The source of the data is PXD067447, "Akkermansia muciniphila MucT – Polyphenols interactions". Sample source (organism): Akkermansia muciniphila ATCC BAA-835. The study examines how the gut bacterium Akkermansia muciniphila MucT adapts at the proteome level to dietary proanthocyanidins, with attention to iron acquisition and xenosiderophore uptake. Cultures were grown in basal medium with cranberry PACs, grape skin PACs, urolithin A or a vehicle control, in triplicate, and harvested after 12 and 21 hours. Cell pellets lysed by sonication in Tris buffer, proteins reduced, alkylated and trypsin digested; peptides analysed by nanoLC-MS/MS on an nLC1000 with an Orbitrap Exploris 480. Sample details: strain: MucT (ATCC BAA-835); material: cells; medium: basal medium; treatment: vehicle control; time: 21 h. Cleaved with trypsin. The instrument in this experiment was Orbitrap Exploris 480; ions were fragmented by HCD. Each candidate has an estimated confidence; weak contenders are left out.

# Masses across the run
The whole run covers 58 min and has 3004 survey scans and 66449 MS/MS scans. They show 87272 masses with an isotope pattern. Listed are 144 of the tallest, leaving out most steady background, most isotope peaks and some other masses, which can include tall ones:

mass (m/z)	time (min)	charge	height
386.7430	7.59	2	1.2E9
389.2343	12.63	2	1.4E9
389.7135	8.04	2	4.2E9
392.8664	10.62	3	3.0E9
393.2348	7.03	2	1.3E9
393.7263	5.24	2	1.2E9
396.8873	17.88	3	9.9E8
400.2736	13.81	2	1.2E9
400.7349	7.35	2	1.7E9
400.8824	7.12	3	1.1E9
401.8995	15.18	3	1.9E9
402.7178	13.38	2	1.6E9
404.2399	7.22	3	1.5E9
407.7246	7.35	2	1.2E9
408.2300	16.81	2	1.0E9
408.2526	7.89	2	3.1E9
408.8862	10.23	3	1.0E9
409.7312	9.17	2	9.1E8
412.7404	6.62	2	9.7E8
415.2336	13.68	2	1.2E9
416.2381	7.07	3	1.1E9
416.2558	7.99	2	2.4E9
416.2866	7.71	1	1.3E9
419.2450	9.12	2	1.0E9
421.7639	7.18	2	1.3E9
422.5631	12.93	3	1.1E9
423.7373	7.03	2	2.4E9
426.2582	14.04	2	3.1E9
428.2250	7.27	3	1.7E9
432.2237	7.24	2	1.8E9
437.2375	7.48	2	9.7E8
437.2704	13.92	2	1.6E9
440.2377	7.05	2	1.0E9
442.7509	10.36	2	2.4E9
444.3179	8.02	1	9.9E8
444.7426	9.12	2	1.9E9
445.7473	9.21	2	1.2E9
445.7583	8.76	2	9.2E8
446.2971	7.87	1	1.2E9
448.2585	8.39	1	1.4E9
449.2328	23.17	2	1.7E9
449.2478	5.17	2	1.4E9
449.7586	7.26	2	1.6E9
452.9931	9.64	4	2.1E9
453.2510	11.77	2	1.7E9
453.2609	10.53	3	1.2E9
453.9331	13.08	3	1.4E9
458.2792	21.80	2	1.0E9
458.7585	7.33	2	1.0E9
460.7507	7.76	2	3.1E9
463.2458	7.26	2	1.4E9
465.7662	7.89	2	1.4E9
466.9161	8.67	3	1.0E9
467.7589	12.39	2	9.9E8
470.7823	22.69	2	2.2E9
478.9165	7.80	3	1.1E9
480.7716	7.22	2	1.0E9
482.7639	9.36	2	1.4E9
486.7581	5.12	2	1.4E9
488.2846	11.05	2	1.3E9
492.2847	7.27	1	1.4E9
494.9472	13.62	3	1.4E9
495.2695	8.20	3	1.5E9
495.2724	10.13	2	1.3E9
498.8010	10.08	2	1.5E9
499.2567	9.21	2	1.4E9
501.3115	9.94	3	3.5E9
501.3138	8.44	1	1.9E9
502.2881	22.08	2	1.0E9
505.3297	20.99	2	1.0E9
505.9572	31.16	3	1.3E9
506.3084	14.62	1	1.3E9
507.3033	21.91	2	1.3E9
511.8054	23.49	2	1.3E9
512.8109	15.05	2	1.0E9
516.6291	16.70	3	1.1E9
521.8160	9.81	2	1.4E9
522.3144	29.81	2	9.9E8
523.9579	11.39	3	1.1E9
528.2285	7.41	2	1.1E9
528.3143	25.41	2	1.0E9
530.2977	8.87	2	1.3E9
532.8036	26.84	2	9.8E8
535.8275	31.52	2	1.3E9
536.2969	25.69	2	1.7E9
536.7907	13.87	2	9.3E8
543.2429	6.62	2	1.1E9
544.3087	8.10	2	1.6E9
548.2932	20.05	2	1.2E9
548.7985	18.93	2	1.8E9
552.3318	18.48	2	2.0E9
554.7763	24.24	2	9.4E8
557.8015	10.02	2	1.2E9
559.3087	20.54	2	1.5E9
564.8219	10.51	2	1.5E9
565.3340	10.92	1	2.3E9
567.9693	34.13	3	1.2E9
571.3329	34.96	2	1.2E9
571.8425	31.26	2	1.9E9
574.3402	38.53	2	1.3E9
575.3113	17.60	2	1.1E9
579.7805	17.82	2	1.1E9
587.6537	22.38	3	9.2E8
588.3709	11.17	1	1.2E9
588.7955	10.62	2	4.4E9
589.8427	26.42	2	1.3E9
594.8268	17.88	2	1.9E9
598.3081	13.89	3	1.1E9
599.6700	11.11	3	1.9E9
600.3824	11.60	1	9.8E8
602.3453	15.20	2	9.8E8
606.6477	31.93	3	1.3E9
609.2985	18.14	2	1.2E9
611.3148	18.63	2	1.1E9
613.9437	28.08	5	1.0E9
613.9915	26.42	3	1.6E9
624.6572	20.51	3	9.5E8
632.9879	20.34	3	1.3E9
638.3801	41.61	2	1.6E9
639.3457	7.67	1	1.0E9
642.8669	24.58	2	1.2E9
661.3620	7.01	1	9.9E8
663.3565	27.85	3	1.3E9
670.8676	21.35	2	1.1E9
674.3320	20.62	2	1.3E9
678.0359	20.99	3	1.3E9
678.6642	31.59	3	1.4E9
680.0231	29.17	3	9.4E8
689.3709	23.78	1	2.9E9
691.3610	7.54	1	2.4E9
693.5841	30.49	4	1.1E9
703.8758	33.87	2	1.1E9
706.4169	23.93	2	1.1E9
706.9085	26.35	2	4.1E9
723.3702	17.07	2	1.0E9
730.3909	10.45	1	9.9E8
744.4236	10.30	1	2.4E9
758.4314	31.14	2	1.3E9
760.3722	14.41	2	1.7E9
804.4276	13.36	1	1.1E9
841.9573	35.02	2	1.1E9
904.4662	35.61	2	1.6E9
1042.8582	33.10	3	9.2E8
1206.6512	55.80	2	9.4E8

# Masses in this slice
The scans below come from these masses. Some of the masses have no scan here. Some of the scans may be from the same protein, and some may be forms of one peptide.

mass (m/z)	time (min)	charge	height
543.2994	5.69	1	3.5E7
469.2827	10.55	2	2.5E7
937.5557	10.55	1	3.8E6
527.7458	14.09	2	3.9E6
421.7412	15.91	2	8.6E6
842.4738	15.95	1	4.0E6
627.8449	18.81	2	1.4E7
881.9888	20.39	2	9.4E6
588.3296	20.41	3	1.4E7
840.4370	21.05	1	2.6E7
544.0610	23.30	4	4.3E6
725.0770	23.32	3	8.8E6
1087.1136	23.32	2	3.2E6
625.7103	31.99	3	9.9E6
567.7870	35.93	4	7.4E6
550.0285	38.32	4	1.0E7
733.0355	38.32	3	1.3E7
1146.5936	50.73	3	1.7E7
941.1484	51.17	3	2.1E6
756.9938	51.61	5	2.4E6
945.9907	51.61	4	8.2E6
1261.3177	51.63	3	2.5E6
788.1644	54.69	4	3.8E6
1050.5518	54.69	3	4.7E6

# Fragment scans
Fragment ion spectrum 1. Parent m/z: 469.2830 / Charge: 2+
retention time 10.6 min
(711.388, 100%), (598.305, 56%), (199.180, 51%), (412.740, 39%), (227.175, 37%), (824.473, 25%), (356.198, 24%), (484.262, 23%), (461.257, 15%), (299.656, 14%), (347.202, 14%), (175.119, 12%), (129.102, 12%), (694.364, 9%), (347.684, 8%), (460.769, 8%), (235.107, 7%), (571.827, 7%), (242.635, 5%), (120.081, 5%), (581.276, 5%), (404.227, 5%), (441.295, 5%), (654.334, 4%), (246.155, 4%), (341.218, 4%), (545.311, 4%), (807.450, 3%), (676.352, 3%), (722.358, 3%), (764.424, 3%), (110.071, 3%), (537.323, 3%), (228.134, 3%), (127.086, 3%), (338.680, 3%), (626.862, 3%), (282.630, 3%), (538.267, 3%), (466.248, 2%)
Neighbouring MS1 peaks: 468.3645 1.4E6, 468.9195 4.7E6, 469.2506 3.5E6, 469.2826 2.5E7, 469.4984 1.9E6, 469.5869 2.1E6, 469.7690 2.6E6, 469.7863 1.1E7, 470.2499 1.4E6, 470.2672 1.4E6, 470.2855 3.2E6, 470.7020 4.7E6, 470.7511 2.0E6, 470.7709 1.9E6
Candidate peptides:
#1 ILLNHTAR, probability 0.99
From: ATPase associated with various cellular activities AAA_3 (Amuc_1170, B2URB0)
Interpreted peaks:
m/z 110.071: imm H
m/z 175.119: y1
m/z 199.180: a2
m/z 227.175: b2
m/z 228.134: int. LN
m/z 242.635: y4^2
m/z 246.155: y2
m/z 299.656: y5^2
m/z 341.218: int. LLN
m/z 347.202: y3
m/z 347.684: y6-NH3^2
m/z 356.198: y6^2
m/z 404.227: y7-NH3^2
m/z 412.740: y7^2
m/z 460.769: prec-NH3^2
m/z 466.248: y4-H2O
m/z 484.262: y4
m/z 581.276: y5-NH3
m/z 598.305: y5
m/z 694.364: y6-NH3
m/z 711.388: y6
m/z 807.450: y7-NH3
m/z 824.473: y7

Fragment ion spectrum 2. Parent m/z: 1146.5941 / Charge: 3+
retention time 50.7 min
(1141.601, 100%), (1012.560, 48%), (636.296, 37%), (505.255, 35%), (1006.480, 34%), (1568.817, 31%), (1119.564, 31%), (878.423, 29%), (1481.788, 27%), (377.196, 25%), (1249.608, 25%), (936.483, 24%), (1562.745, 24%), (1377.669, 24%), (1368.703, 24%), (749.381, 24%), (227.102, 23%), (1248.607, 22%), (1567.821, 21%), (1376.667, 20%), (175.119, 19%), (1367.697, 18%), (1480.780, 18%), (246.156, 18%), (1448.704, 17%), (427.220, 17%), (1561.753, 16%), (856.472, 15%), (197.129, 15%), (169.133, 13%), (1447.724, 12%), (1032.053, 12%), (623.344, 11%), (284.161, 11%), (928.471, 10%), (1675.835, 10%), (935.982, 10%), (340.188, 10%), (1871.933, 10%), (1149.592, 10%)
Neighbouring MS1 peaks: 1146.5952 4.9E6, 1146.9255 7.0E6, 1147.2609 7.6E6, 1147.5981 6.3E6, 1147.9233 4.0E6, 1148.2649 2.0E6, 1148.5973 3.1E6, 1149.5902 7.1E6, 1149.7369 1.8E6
Candidate peptides:
#1 IVLNREMGVEPEISPVLNAQELQELMQMAR, probability 0.99
From: ATPase associated with various cellular activities AAA_3 (Amuc_1170, B2URB0)
Interpreted peaks:
m/z 169.133: int. PV-CO
m/z 175.119: y1
m/z 197.129: int. PV
m/z 227.102: int. EP
m/z 246.156: y2
m/z 284.161: int. SPV
m/z 340.188: int. PEI
m/z 377.196: y3
m/z 427.220: int. PEIS
m/z 505.255: y4
m/z 623.344: int. PEISPV
m/z 636.296: y5
m/z 749.381: y6
m/z 856.472: b7
m/z 878.423: y7
m/z 935.982: y16^2
m/z 1006.480: y8
m/z 1012.560: b9
m/z 1119.564: y9
m/z 1141.601: b10
m/z 1248.607: y10
m/z 1249.608: y10 13C
m/z 1367.697: b12
m/z 1368.703: b12 13C
m/z 1376.667: y11
m/z 1377.669: y11 13C
m/z 1480.780: b13
m/z 1481.788: b13 13C
m/z 1561.753: y13
m/z 1562.745: y13 13C
m/z 1567.821: b14
m/z 1568.817: b14 13C

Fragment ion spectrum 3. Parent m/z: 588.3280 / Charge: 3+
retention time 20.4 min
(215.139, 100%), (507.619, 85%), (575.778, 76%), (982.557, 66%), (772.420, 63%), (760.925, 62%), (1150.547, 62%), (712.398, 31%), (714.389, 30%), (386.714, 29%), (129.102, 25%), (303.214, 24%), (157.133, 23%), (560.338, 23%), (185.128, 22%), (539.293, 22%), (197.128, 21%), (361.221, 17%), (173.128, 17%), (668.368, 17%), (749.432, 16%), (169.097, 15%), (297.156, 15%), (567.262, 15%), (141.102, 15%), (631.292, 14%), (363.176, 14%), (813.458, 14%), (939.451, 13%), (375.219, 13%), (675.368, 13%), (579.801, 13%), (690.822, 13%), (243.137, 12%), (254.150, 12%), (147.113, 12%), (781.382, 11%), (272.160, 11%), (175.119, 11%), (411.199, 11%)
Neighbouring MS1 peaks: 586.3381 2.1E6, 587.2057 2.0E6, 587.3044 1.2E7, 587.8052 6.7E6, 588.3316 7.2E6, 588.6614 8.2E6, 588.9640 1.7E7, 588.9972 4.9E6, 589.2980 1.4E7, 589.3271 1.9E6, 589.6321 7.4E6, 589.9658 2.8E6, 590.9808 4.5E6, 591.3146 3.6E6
Candidate peptides:
#1 EIPAQNKPLPDSLAAAK, probability 0.90
From: ATPase associated with various cellular activities AAA_3 (Amuc_1170, B2URB0)
Interpreted peaks:
m/z 129.102: y1-H2O
m/z 141.102: int. PA-CO
m/z 147.113: y1
m/z 157.133: int. LA-CO
m/z 169.097: int. PA
m/z 185.128: int. LA
m/z 215.139: a2
m/z 243.137: b2
m/z 272.160: y3-NH3
m/z 297.156: int. PAQ
m/z 386.714: y8^2
m/z 411.199: int. PAQN
m/z 507.619: y15^3
m/z 539.293: int. PAQNK
m/z 560.338: y6
m/z 668.368: y13-NH3^2
m/z 675.368: y7
m/z 712.398: y14^2
m/z 760.925: y15^2
m/z 772.420: y8
m/z 982.557: y10

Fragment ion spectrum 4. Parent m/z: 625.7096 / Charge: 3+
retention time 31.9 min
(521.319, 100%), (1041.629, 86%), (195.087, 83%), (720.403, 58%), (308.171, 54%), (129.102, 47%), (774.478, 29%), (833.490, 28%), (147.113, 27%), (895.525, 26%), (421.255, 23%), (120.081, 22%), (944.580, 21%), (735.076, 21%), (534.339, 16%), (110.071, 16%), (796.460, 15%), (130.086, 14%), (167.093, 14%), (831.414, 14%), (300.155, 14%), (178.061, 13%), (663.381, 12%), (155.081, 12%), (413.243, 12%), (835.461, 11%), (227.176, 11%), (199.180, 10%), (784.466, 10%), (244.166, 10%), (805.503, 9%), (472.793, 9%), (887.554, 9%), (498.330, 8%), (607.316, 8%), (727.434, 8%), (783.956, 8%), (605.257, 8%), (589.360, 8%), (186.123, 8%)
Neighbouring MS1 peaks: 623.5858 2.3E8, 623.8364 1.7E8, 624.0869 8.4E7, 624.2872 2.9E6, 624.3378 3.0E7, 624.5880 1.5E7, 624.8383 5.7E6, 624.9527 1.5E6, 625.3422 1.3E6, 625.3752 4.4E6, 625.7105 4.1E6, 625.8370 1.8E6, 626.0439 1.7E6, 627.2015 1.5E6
Candidate peptides:
#1 GHILLEGLPGLGKTELVK picked at isotope +1, probability 0.99
From: ATPase associated with various cellular activities AAA_3 (Amuc_1170, B2URB0)
Interpreted peaks:
m/z 110.071: imm H
m/z 129.102: y1-H2O
m/z 130.086: y1-NH3
m/z 147.113: y1
m/z 155.081: int. PG
m/z 167.093: a2
m/z 186.123: int. GK
m/z 195.087: b2
m/z 199.180: int. IL-CO
m/z 227.176: int. IL
m/z 300.155: int. LEG
m/z 308.171: b3
m/z 421.255: b4
m/z 472.793: y9^2
m/z 521.319: y10^2
m/z 534.339: b5
m/z 589.360: y5
m/z 663.381: b6
m/z 720.403: b7
m/z 727.434: y14^2
m/z 774.478: y7
m/z 833.490: b8
m/z 887.554: y8
m/z 944.580: y9
m/z 1041.629: y10

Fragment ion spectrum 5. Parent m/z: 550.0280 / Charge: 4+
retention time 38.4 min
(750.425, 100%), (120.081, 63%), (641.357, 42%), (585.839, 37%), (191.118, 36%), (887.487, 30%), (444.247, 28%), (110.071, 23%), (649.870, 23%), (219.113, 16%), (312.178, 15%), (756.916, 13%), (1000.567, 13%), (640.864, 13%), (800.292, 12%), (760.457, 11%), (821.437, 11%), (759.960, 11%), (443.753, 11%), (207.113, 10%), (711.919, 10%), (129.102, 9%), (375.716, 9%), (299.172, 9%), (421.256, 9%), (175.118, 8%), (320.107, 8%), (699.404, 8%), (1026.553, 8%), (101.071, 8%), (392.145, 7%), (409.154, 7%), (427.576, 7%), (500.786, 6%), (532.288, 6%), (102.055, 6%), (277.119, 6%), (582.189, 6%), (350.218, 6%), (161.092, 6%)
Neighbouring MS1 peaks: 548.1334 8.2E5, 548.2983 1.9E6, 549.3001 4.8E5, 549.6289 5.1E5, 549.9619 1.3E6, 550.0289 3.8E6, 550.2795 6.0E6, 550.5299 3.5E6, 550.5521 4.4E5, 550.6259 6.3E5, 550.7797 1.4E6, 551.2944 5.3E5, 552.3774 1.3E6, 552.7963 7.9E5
Candidate peptides:
#1 AFCSFEDVQAVIHPVLEHR, probability 0.99
From: ATPase associated with various cellular activities AAA_3 (Amuc_1170, B2URB0)
Interpreted peaks:
m/z 101.071: imm Q
m/z 102.055: imm E
m/z 110.071: imm H
m/z 120.081: imm F
m/z 175.118: y1
m/z 191.118: a2
m/z 219.113: b2
m/z 277.119: int. FE
m/z 299.172: int. VQA
m/z 312.178: y2
m/z 350.218: int. VIH
m/z 375.716: y6^2
m/z 392.145: int. FED
m/z 409.154: b4
m/z 421.256: int. AVIH
m/z 444.247: y7^2
m/z 500.786: y8^2
m/z 585.839: y10^2
m/z 640.864: y11-H2O^2
m/z 641.357: y11-NH3^2
m/z 649.870: y11^2
m/z 699.404: y12^2
m/z 750.425: y6
m/z 756.916: y13^2
m/z 800.292: b7
m/z 821.437: y14^2
m/z 887.487: y7
m/z 1000.567: y8

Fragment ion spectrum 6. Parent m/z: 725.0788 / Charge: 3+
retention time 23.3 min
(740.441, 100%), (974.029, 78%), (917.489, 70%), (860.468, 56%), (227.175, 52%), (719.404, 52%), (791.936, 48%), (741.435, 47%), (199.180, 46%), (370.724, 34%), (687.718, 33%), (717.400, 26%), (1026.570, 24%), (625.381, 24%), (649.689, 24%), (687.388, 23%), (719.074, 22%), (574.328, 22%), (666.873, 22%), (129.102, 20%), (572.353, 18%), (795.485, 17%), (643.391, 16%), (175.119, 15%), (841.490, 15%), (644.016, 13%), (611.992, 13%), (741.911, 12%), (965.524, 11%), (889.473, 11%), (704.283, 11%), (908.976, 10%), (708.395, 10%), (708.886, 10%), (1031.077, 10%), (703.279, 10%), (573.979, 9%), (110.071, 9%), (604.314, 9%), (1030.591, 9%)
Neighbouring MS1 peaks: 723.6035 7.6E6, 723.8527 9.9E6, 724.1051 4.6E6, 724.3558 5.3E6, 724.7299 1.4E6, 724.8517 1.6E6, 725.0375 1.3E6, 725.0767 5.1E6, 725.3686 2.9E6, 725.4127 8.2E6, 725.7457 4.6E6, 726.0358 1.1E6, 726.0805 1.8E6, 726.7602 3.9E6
Against scan 1, this peptide measures about 1235.66 Da heavier. The peaks in common include scan 1's b2 and y1. Moved by the same mass, divided by the ion's charge: scan 1's y4^2 to 860.468 (y16^2 here), y5^2 to 917.489 (y17^2 here), y6^2 to 974.029 (y18^2 here).
Candidate peptides:
#1 ILLNHTARLDGQTPAAVINR, probability 0.99
From: ATPase associated with various cellular activities AAA_3 (Amuc_1170, B2URB0)
Interpreted peaks:
m/z 110.071: imm H
m/z 175.119: y1
m/z 199.180: a2
m/z 227.175: b2
m/z 370.724: y7^2
m/z 572.353: y5
m/z 574.328: b10^2
m/z 611.992: y17^3
m/z 643.391: y6
m/z 649.689: y18^3
m/z 666.873: b12^2
m/z 687.388: y19^3
m/z 687.718: y19^3 13C
m/z 708.395: b13-H2O^2
m/z 708.886: b13-NH3^2
m/z 717.400: b13^2
m/z 719.074: prec-H2O^3
m/z 719.404: prec-NH3^3
m/z 740.441: y7
m/z 791.936: y15^2
m/z 841.490: y8
m/z 860.468: y16^2
m/z 908.976: y17-NH3^2
m/z 917.489: y17^2
m/z 965.524: y18-NH3^2
m/z 974.029: y18^2
m/z 1026.570: y10

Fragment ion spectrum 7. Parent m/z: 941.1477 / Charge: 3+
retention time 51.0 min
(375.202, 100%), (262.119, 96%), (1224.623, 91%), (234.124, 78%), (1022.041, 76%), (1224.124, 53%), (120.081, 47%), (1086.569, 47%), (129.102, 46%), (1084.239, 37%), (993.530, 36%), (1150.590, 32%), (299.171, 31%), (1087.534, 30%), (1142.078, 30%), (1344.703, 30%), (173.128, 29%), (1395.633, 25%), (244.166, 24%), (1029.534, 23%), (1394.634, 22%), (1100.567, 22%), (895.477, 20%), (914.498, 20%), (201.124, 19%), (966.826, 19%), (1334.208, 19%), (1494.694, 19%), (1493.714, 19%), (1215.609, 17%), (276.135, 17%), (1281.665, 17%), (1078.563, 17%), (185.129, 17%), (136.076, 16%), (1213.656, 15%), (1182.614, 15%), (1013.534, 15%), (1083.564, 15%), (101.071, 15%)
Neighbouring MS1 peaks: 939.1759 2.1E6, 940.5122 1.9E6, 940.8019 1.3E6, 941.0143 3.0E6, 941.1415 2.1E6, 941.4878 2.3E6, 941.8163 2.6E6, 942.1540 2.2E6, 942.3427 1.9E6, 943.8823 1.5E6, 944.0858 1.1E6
Candidate peptides:
#1 NFIFQEGPVFANIMLADEINRASPK, probability 0.99
From: ATPase associated with various cellular activities AAA_3 (Amuc_1170, B2URB0)
Interpreted peaks:
m/z 101.071: imm Q
m/z 120.081: imm F
m/z 129.102: y1-H2O
m/z 185.129: int. LA
m/z 234.124: a2
m/z 244.166: y2
m/z 262.119: b2
m/z 276.135: int. FQ
m/z 299.171: int. ANI
m/z 375.202: b3
m/z 895.477: y16^2
m/z 914.498: y8
m/z 993.530: y18^2
m/z 1013.534: y19-NH3^2
m/z 1022.041: y19^2
m/z 1029.534: y9
m/z 1086.569: y20^2
m/z 1100.567: y10
m/z 1142.078: y21-NH3^2
m/z 1150.590: y21^2
m/z 1213.656: y11
m/z 1215.609: y22-NH3^2
m/z 1224.124: y22^2
m/z 1224.623: y22^2 13C
m/z 1344.703: y12

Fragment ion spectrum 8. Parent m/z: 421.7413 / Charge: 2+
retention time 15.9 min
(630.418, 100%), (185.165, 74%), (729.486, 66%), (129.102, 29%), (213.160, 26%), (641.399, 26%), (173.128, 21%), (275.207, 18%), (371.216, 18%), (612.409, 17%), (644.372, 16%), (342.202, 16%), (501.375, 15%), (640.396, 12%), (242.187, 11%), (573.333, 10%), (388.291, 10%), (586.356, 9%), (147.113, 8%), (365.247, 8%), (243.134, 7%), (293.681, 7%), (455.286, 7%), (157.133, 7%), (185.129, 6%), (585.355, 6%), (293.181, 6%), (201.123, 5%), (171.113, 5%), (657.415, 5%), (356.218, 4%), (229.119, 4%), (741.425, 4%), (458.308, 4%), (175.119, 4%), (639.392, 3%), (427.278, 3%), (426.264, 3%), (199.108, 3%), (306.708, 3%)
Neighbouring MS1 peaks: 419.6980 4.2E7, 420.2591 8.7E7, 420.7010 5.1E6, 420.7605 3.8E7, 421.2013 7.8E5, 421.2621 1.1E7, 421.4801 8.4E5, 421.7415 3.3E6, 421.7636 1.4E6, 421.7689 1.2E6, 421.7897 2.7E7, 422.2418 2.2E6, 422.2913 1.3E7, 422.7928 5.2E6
Candidate peptides:
#1 TPADVLAR, probability 0.90
From: ATPase associated with various cellular activities AAA_3 (Amuc_1170, B2URB0)
Interpreted peaks:
m/z 171.113: a2
m/z 175.119: y1
m/z 199.108: b2
m/z 371.216: y7^2
m/z 458.308: y4
m/z 573.333: y5
m/z 644.372: y6
m/z 741.425: y7
Probable co-eluting peptide: IVELLKK, charge 2, m/z 421.79; its peaks: y1 147.113, b2 213.160, y2 275.207, b3 342.202, y3 388.291, b4 455.286, y4 501.375, y5 630.418, y6 729.486

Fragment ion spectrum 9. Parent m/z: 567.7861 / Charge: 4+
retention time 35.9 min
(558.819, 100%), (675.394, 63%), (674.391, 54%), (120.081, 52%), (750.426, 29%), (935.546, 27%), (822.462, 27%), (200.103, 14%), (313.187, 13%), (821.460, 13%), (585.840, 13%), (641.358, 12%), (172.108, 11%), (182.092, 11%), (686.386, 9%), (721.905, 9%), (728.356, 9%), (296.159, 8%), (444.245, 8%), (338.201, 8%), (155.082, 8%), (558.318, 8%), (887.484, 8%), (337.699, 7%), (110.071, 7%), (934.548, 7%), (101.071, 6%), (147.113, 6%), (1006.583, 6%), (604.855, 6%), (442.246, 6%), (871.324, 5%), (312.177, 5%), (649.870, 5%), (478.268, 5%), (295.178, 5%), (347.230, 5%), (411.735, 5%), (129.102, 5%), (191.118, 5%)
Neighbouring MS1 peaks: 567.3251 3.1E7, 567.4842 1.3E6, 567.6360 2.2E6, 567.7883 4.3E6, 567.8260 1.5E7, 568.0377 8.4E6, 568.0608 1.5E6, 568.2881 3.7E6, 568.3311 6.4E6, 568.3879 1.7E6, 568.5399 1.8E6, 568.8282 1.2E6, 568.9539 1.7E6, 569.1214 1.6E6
Candidate peptides:
#1 AFC[Propionamide]SFEDVQAVIHPVLEHR, probability 0.35
From: ATPase associated with various cellular activities AAA_3 (Amuc_1170, B2URB0), if the peptide is right
Interpreted peaks:
m/z 101.071: imm Q
m/z 110.071: imm H
m/z 120.081: imm F
m/z 191.118: a2
m/z 312.177: y2
m/z 444.245: y7^2
m/z 585.840: y10^2
m/z 641.358: y11-NH3^2
m/z 649.870: y11^2
m/z 750.426: y6
m/z 871.324: b7
m/z 887.484: y7

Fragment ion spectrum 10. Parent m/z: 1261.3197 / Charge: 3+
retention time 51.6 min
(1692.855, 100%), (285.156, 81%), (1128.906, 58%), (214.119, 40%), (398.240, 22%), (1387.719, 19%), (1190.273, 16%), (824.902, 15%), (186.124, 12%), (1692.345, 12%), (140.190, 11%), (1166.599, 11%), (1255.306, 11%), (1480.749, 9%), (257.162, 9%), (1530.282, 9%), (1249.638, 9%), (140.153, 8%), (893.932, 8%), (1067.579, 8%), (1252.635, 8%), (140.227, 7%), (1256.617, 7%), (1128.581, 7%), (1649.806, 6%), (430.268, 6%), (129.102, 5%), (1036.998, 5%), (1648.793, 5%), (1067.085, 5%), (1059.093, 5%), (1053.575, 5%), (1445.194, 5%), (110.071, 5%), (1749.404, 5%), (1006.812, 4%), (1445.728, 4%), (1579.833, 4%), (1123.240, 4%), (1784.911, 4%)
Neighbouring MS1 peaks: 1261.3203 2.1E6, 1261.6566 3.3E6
Candidate peptides:
#1 NVAIPEVVADYIGRLVN[Deamidated]ATHPGESEASGGVKYGASPR, probability 0.70
From: ATPase associated with various cellular activities AAA_3 (Amuc_1170, B2URB0), if the peptide is right
Interpreted peaks:
m/z 110.071: imm H
m/z 186.124: a2
m/z 214.119: b2
m/z 257.162: a3
m/z 285.156: b3
m/z 398.240: b4
m/z 824.902: y17^2
m/z 1036.998: y21^2
m/z 1067.579: b20^2
m/z 1166.599: y34^3
m/z 1190.273: y35^3
m/z 1249.638: y25^2
m/z 1252.635: b24^2
m/z 1255.306: prec-H2O^3
m/z 1387.719: y27^2
m/z 1445.194: y28^2
m/z 1480.749: y29^2
m/z 1530.282: y30^2
m/z 1648.793: y17
m/z 1649.806: y17 13C
m/z 1692.855: y33^2
m/z 1749.404: y34^2
m/z 1784.911: y35^2

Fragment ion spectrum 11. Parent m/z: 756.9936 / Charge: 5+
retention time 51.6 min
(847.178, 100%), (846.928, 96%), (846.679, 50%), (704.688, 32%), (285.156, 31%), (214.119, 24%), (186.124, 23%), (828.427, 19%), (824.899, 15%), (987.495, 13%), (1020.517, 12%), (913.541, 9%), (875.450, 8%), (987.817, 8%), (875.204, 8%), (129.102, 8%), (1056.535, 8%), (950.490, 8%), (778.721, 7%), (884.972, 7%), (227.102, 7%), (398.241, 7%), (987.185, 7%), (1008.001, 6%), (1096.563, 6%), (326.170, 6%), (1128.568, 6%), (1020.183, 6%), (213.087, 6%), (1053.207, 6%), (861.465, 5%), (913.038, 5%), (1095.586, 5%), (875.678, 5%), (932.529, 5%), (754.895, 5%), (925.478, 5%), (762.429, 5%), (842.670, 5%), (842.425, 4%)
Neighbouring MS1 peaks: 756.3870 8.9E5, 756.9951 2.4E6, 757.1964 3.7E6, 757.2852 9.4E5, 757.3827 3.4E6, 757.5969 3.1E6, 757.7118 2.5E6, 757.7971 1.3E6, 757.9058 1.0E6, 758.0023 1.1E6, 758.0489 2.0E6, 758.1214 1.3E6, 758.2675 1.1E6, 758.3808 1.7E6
Candidate peptides:
#1 NVAIPEVVADYIGRLVNATHPGESEASGGVKYGASPR, probability 0.60
From: ATPase associated with various cellular activities AAA_3 (Amuc_1170, B2URB0), if the peptide is right
Interpreted peaks:
m/z 186.124: a2
m/z 214.119: b2
m/z 285.156: b3
m/z 398.241: b4
m/z 824.899: y17^2
m/z 1020.183: y30^3
m/z 1020.517: y30^3 13C
m/z 1053.207: y31^3
m/z 1128.568: y33^3

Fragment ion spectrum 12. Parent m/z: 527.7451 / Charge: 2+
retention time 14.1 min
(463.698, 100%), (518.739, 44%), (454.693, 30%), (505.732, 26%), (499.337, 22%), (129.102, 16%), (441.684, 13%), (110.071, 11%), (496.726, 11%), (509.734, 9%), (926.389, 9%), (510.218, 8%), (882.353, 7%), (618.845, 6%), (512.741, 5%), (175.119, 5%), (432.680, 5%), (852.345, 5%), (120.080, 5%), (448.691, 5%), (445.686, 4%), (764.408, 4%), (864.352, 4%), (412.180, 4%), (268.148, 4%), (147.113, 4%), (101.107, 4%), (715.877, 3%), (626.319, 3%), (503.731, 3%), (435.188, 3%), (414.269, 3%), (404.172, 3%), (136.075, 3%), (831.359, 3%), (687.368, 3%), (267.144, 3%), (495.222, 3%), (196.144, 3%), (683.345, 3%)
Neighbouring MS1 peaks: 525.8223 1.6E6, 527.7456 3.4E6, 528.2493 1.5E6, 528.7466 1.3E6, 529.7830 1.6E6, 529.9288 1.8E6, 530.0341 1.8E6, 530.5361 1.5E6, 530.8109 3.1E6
Candidate peptides: not identified

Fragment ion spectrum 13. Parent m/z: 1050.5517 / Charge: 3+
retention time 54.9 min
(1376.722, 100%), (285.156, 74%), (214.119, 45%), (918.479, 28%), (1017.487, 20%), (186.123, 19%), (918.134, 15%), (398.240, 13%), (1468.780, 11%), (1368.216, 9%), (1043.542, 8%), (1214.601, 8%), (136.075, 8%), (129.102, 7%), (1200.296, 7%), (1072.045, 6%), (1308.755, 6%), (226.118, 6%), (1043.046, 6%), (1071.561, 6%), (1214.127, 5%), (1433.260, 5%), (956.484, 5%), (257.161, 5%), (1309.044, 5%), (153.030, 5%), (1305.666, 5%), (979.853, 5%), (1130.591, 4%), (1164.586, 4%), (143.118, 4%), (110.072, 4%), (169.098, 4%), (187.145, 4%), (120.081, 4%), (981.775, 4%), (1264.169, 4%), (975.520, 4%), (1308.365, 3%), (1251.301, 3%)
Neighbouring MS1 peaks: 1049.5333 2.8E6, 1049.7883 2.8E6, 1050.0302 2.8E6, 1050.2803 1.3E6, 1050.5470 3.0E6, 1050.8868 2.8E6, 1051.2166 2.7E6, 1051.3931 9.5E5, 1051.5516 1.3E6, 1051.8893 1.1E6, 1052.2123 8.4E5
Candidate peptides:
#1 NVAIPEVVADYIGRLVNATHPGESEASGGVK, probability 0.60
From: ATPase associated with various cellular activities AAA_3 (Amuc_1170, B2URB0), if the peptide is right
Interpreted peaks:
m/z 110.072: imm H
m/z 129.102: y1-H2O
m/z 136.075: imm Y
m/z 186.123: a2
m/z 214.119: b2
m/z 257.161: a3
m/z 285.156: b3
m/z 398.240: b4
m/z 1017.487: y11
m/z 1071.561: y21^2
m/z 1164.586: y23^2
m/z 1214.127: y24^2
m/z 1368.216: y27-NH3^2
m/z 1376.722: y27^2
m/z 1433.260: y28^2
m/z 1468.780: y29^2

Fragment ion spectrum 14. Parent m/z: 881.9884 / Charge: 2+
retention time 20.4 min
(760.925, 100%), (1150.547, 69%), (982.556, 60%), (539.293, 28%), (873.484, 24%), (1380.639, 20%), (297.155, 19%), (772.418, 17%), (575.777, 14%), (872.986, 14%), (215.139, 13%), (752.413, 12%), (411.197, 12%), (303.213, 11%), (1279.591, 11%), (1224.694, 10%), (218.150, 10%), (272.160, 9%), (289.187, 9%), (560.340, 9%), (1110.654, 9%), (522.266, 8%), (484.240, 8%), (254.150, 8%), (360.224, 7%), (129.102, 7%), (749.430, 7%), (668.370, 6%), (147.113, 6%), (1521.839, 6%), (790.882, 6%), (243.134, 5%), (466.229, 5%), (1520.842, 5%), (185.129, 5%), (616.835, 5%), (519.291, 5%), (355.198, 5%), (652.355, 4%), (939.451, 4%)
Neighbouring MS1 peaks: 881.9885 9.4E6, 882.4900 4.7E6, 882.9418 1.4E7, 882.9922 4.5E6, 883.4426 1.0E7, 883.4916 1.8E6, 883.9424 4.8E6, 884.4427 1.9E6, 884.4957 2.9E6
The same neutral mass as scan 3, at another charge and at about the same time. Recurring here: that scan's b2, y1, y6, y8, y10 and y15^2.
Candidate peptides:
#1 EIPAQNKPLPDSLAAAK, probability 0.99
From: ATPase associated with various cellular activities AAA_3 (Amuc_1170, B2URB0)
Interpreted peaks:
m/z 129.102: y1-H2O
m/z 147.113: y1
m/z 215.139: a2
m/z 218.150: y2
m/z 243.134: b2
m/z 272.160: y3-NH3
m/z 289.187: y3
m/z 297.155: int. PAQ
m/z 360.224: y4
m/z 411.197: int. PAQN
m/z 484.240: int. PDSLA
m/z 539.293: int. PAQNK
m/z 560.340: y6
m/z 668.370: y13-NH3^2
m/z 752.413: y15-NH3^2
m/z 760.925: y15^2
m/z 772.418: y8
m/z 872.986: prec-H2O^2
m/z 873.484: prec-H2O^2 13C
m/z 982.556: y10
m/z 1110.654: y11
m/z 1224.694: y12
m/z 1520.842: y15
m/z 1521.839: y15 13C
Probable co-eluting peptide: IASITEPNGTFDTDKR, charge 2, m/z 882.94; its peaks: b2 185.129, y2 303.213, y4 519.291, y8 939.451, y10 1150.547, y11 1279.591, y12 1380.639

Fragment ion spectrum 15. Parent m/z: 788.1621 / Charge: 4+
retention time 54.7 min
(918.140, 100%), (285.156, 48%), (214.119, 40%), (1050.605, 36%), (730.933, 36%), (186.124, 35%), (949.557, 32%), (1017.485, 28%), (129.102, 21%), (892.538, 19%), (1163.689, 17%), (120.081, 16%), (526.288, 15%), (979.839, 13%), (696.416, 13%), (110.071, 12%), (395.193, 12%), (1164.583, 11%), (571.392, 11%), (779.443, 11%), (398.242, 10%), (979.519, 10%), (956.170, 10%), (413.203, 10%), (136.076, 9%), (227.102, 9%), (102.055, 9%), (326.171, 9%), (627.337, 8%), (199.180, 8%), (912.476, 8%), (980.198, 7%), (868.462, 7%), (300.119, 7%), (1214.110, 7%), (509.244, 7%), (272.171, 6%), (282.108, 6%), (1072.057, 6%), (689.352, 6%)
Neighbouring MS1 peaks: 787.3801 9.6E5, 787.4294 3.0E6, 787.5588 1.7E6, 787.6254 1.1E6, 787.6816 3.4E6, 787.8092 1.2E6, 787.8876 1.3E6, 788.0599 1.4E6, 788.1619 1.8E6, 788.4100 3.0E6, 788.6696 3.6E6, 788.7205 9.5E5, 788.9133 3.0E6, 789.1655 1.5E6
Candidate peptides:
#1 NVAIPEVVADYIGRLVNATHPGESEASGGVK, probability 0.60
From: ATPase associated with various cellular activities AAA_3 (Amuc_1170, B2URB0), if the peptide is right
Interpreted peaks:
m/z 102.055: imm E
m/z 110.071: imm H
m/z 129.102: y1-H2O
m/z 136.076: imm Y
m/z 186.124: a2
m/z 214.119: b2
m/z 227.102: int. PE
m/z 285.156: b3
m/z 326.171: int. PEV
m/z 398.242: b4
m/z 509.244: y11^2
m/z 918.140: y27^3
m/z 979.519: y29^3
m/z 1017.485: y11
m/z 1164.583: y23^2
m/z 1214.110: y24^2

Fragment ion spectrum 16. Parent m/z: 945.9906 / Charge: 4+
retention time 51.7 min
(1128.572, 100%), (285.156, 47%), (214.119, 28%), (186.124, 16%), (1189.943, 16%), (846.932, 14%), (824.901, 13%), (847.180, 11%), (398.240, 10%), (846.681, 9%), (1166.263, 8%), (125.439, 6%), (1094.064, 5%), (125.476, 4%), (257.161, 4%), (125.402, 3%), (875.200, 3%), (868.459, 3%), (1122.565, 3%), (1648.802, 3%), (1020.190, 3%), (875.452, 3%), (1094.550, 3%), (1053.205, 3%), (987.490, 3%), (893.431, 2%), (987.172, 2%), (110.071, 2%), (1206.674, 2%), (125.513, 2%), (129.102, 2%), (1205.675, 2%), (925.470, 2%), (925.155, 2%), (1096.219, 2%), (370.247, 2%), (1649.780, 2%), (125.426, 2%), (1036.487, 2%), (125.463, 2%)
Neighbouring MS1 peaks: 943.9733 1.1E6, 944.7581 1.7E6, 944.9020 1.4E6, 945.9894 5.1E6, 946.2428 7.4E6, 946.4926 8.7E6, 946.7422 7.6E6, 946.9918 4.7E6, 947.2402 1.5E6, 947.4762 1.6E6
Candidate peptides:
#1 NVAIPEVVADYIGRLVNATHPGESEASGGVKYGASPR, probability 0.90
From: ATPase associated with various cellular activities AAA_3 (Amuc_1170, B2URB0)
Interpreted peaks:
m/z 110.071: imm H
m/z 186.124: a2
m/z 214.119: b2
m/z 257.161: a3
m/z 285.156: b3
m/z 370.247: a4
m/z 398.240: b4
m/z 824.901: y17^2
m/z 893.431: y18^2
m/z 1020.190: y30^3
m/z 1036.487: y21^2
m/z 1053.205: y31^3
m/z 1096.219: y32^3
m/z 1128.572: y33^3
m/z 1166.263: y34^3
m/z 1189.943: y35^3
m/z 1648.802: y17

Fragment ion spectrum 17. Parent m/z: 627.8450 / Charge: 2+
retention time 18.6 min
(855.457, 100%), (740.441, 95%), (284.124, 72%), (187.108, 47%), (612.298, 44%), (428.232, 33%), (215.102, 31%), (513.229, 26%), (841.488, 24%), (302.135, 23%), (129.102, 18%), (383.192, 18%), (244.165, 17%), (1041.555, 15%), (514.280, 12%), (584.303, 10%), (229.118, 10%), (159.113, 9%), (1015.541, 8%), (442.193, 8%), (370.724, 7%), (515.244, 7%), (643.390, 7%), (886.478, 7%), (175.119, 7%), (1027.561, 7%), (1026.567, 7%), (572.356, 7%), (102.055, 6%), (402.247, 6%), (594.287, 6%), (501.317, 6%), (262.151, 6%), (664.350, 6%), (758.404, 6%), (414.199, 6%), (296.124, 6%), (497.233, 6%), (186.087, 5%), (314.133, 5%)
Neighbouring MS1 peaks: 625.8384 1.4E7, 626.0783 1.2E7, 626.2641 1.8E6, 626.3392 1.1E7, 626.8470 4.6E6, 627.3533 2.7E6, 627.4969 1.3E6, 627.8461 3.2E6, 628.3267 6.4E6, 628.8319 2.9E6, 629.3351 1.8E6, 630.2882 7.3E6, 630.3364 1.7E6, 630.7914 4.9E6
Relative to scan 6, this peptide measures about 918.54 Da lighter. Recurring here: that scan's y1, y5, y6, y7, y7^2, y8 and y10.
Candidate peptides:
#1 LDGQTPAAVINR, probability 0.99
From: ATPase associated with various cellular activities AAA_3 (Amuc_1170, B2URB0)
Interpreted peaks:
m/z 175.119: y1
m/z 229.118: b2
m/z 370.724: y7^2
m/z 402.247: y3
m/z 414.199: b4
m/z 497.233: b5-H2O
m/z 501.317: y4
m/z 515.244: b5
m/z 572.356: y5
m/z 584.303: a6
m/z 594.287: b6-H2O
m/z 612.298: b6
m/z 643.390: y6
m/z 740.441: y7
m/z 841.488: y8
m/z 1026.567: y10

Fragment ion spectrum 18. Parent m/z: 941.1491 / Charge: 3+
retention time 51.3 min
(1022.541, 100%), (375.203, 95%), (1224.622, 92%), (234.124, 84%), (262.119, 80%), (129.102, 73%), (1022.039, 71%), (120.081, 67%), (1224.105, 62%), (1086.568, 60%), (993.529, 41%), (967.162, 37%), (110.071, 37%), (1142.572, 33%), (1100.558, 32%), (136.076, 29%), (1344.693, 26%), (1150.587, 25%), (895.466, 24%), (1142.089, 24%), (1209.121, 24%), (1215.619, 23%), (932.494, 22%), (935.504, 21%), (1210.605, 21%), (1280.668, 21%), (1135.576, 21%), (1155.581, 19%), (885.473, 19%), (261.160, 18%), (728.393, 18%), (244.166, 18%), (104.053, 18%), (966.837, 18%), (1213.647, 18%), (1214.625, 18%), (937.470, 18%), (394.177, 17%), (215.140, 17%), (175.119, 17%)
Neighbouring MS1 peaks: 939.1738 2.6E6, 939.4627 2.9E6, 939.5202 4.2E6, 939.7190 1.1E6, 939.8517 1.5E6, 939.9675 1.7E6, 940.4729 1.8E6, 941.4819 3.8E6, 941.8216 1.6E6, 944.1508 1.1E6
The same precursor as scan 7 and at about the same time. Shared peaks include scan 7's y10, y11, y12, y16^2, y18^2, y19^2, y20^2 and y21^2.
Candidate peptides:
#1 NFIFQEGPVFANIMLADEINRASPK, probability 0.99
From: ATPase associated with various cellular activities AAA_3 (Amuc_1170, B2URB0)
Interpreted peaks:
m/z 104.053: imm M
m/z 120.081: imm F
m/z 129.102: y1-H2O
m/z 234.124: a2
m/z 244.166: y2
m/z 261.160: int. FI
m/z 262.119: b2
m/z 375.203: b3
m/z 895.466: y16^2
m/z 993.529: y18^2
m/z 1022.039: y19^2
m/z 1022.541: y19^2 13C
m/z 1086.568: y20^2
m/z 1100.558: y10
m/z 1150.587: y21^2
m/z 1210.605: b21^2
m/z 1213.647: y11
m/z 1215.619: y22-NH3^2
m/z 1280.668: y23^2
m/z 1344.693: y12

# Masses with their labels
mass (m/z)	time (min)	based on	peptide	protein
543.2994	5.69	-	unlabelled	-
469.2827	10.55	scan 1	ILLNHTAR	ATPase associated with various cellular activities AAA_3 (B2URB0)
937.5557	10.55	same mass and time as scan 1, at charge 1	ILLNHTAR	ATPase associated with various cellular activities AAA_3 (B2URB0)
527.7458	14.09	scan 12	unlabelled	-
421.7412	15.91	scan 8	TPADVLAR	ATPase associated with various cellular activities AAA_3 (B2URB0)
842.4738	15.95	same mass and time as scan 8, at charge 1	TPADVLAR	ATPase associated with various cellular activities AAA_3 (B2URB0)
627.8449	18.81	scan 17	LDGQTPAAVINR	ATPase associated with various cellular activities AAA_3 (B2URB0)
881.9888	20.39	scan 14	EIPAQNKPLPDSLAAAK	ATPase associated with various cellular activities AAA_3 (B2URB0)
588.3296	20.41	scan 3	EIPAQNKPLPDSLAAAK	ATPase associated with various cellular activities AAA_3 (B2URB0)
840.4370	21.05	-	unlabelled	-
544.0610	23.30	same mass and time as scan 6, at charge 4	ILLNHTARLDGQTPAAVINR	ATPase associated with various cellular activities AAA_3 (B2URB0)
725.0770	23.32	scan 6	ILLNHTARLDGQTPAAVINR	ATPase associated with various cellular activities AAA_3 (B2URB0)
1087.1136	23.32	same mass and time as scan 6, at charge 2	ILLNHTARLDGQTPAAVINR	ATPase associated with various cellular activities AAA_3 (B2URB0)
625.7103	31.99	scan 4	GHILLEGLPGLGKTELVK picked at isotope +1	ATPase associated with various cellular activities AAA_3 (B2URB0)
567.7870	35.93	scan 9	AFC[Propionamide]SFEDVQAVIHPVLEHR (only a guess)	ATPase associated with various cellular activities AAA_3 (B2URB0), if the peptide is right
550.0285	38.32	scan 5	AFCSFEDVQAVIHPVLEHR	ATPase associated with various cellular activities AAA_3 (B2URB0)
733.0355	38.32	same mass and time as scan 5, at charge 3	AFCSFEDVQAVIHPVLEHR	ATPase associated with various cellular activities AAA_3 (B2URB0)
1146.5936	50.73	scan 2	IVLNREMGVEPEISPVLNAQELQELMQMAR	ATPase associated with various cellular activities AAA_3 (B2URB0)
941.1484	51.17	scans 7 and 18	NFIFQEGPVFANIMLADEINRASPK	ATPase associated with various cellular activities AAA_3 (B2URB0)
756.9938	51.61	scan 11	NVAIPEVVADYIGRLVNATHPGESEASGGVKYGASPR (uncertain)	ATPase associated with various cellular activities AAA_3 (B2URB0), if the peptide is right
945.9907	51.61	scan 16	NVAIPEVVADYIGRLVNATHPGESEASGGVKYGASPR	ATPase associated with various cellular activities AAA_3 (B2URB0)
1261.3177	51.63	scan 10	NVAIPEVVADYIGRLVN[Deamidated]ATHPGESEASGGVKYGASPR (uncertain)	ATPase associated with various cellular activities AAA_3 (B2URB0), if the peptide is right
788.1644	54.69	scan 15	NVAIPEVVADYIGRLVNATHPGESEASGGVK (uncertain)	ATPase associated with various cellular activities AAA_3 (B2URB0), if the peptide is right
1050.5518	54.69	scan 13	NVAIPEVVADYIGRLVNATHPGESEASGGVK (uncertain)	ATPase associated with various cellular activities AAA_3 (B2URB0), if the peptide is right

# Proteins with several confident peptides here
- Scans 1, 2, 3, 4, 5, 6, 7, 8, 14, 16, 17 and 18: 10 peptides of ATPase associated with various cellular activities AAA_3 (Amuc_1170, B2URB0). These scans cover residues 48-65, 103-127, 188-262, 281-319 and 323-339 of its 341 residues. Scans 9, 10, 11, 13 and 15 may belong here too.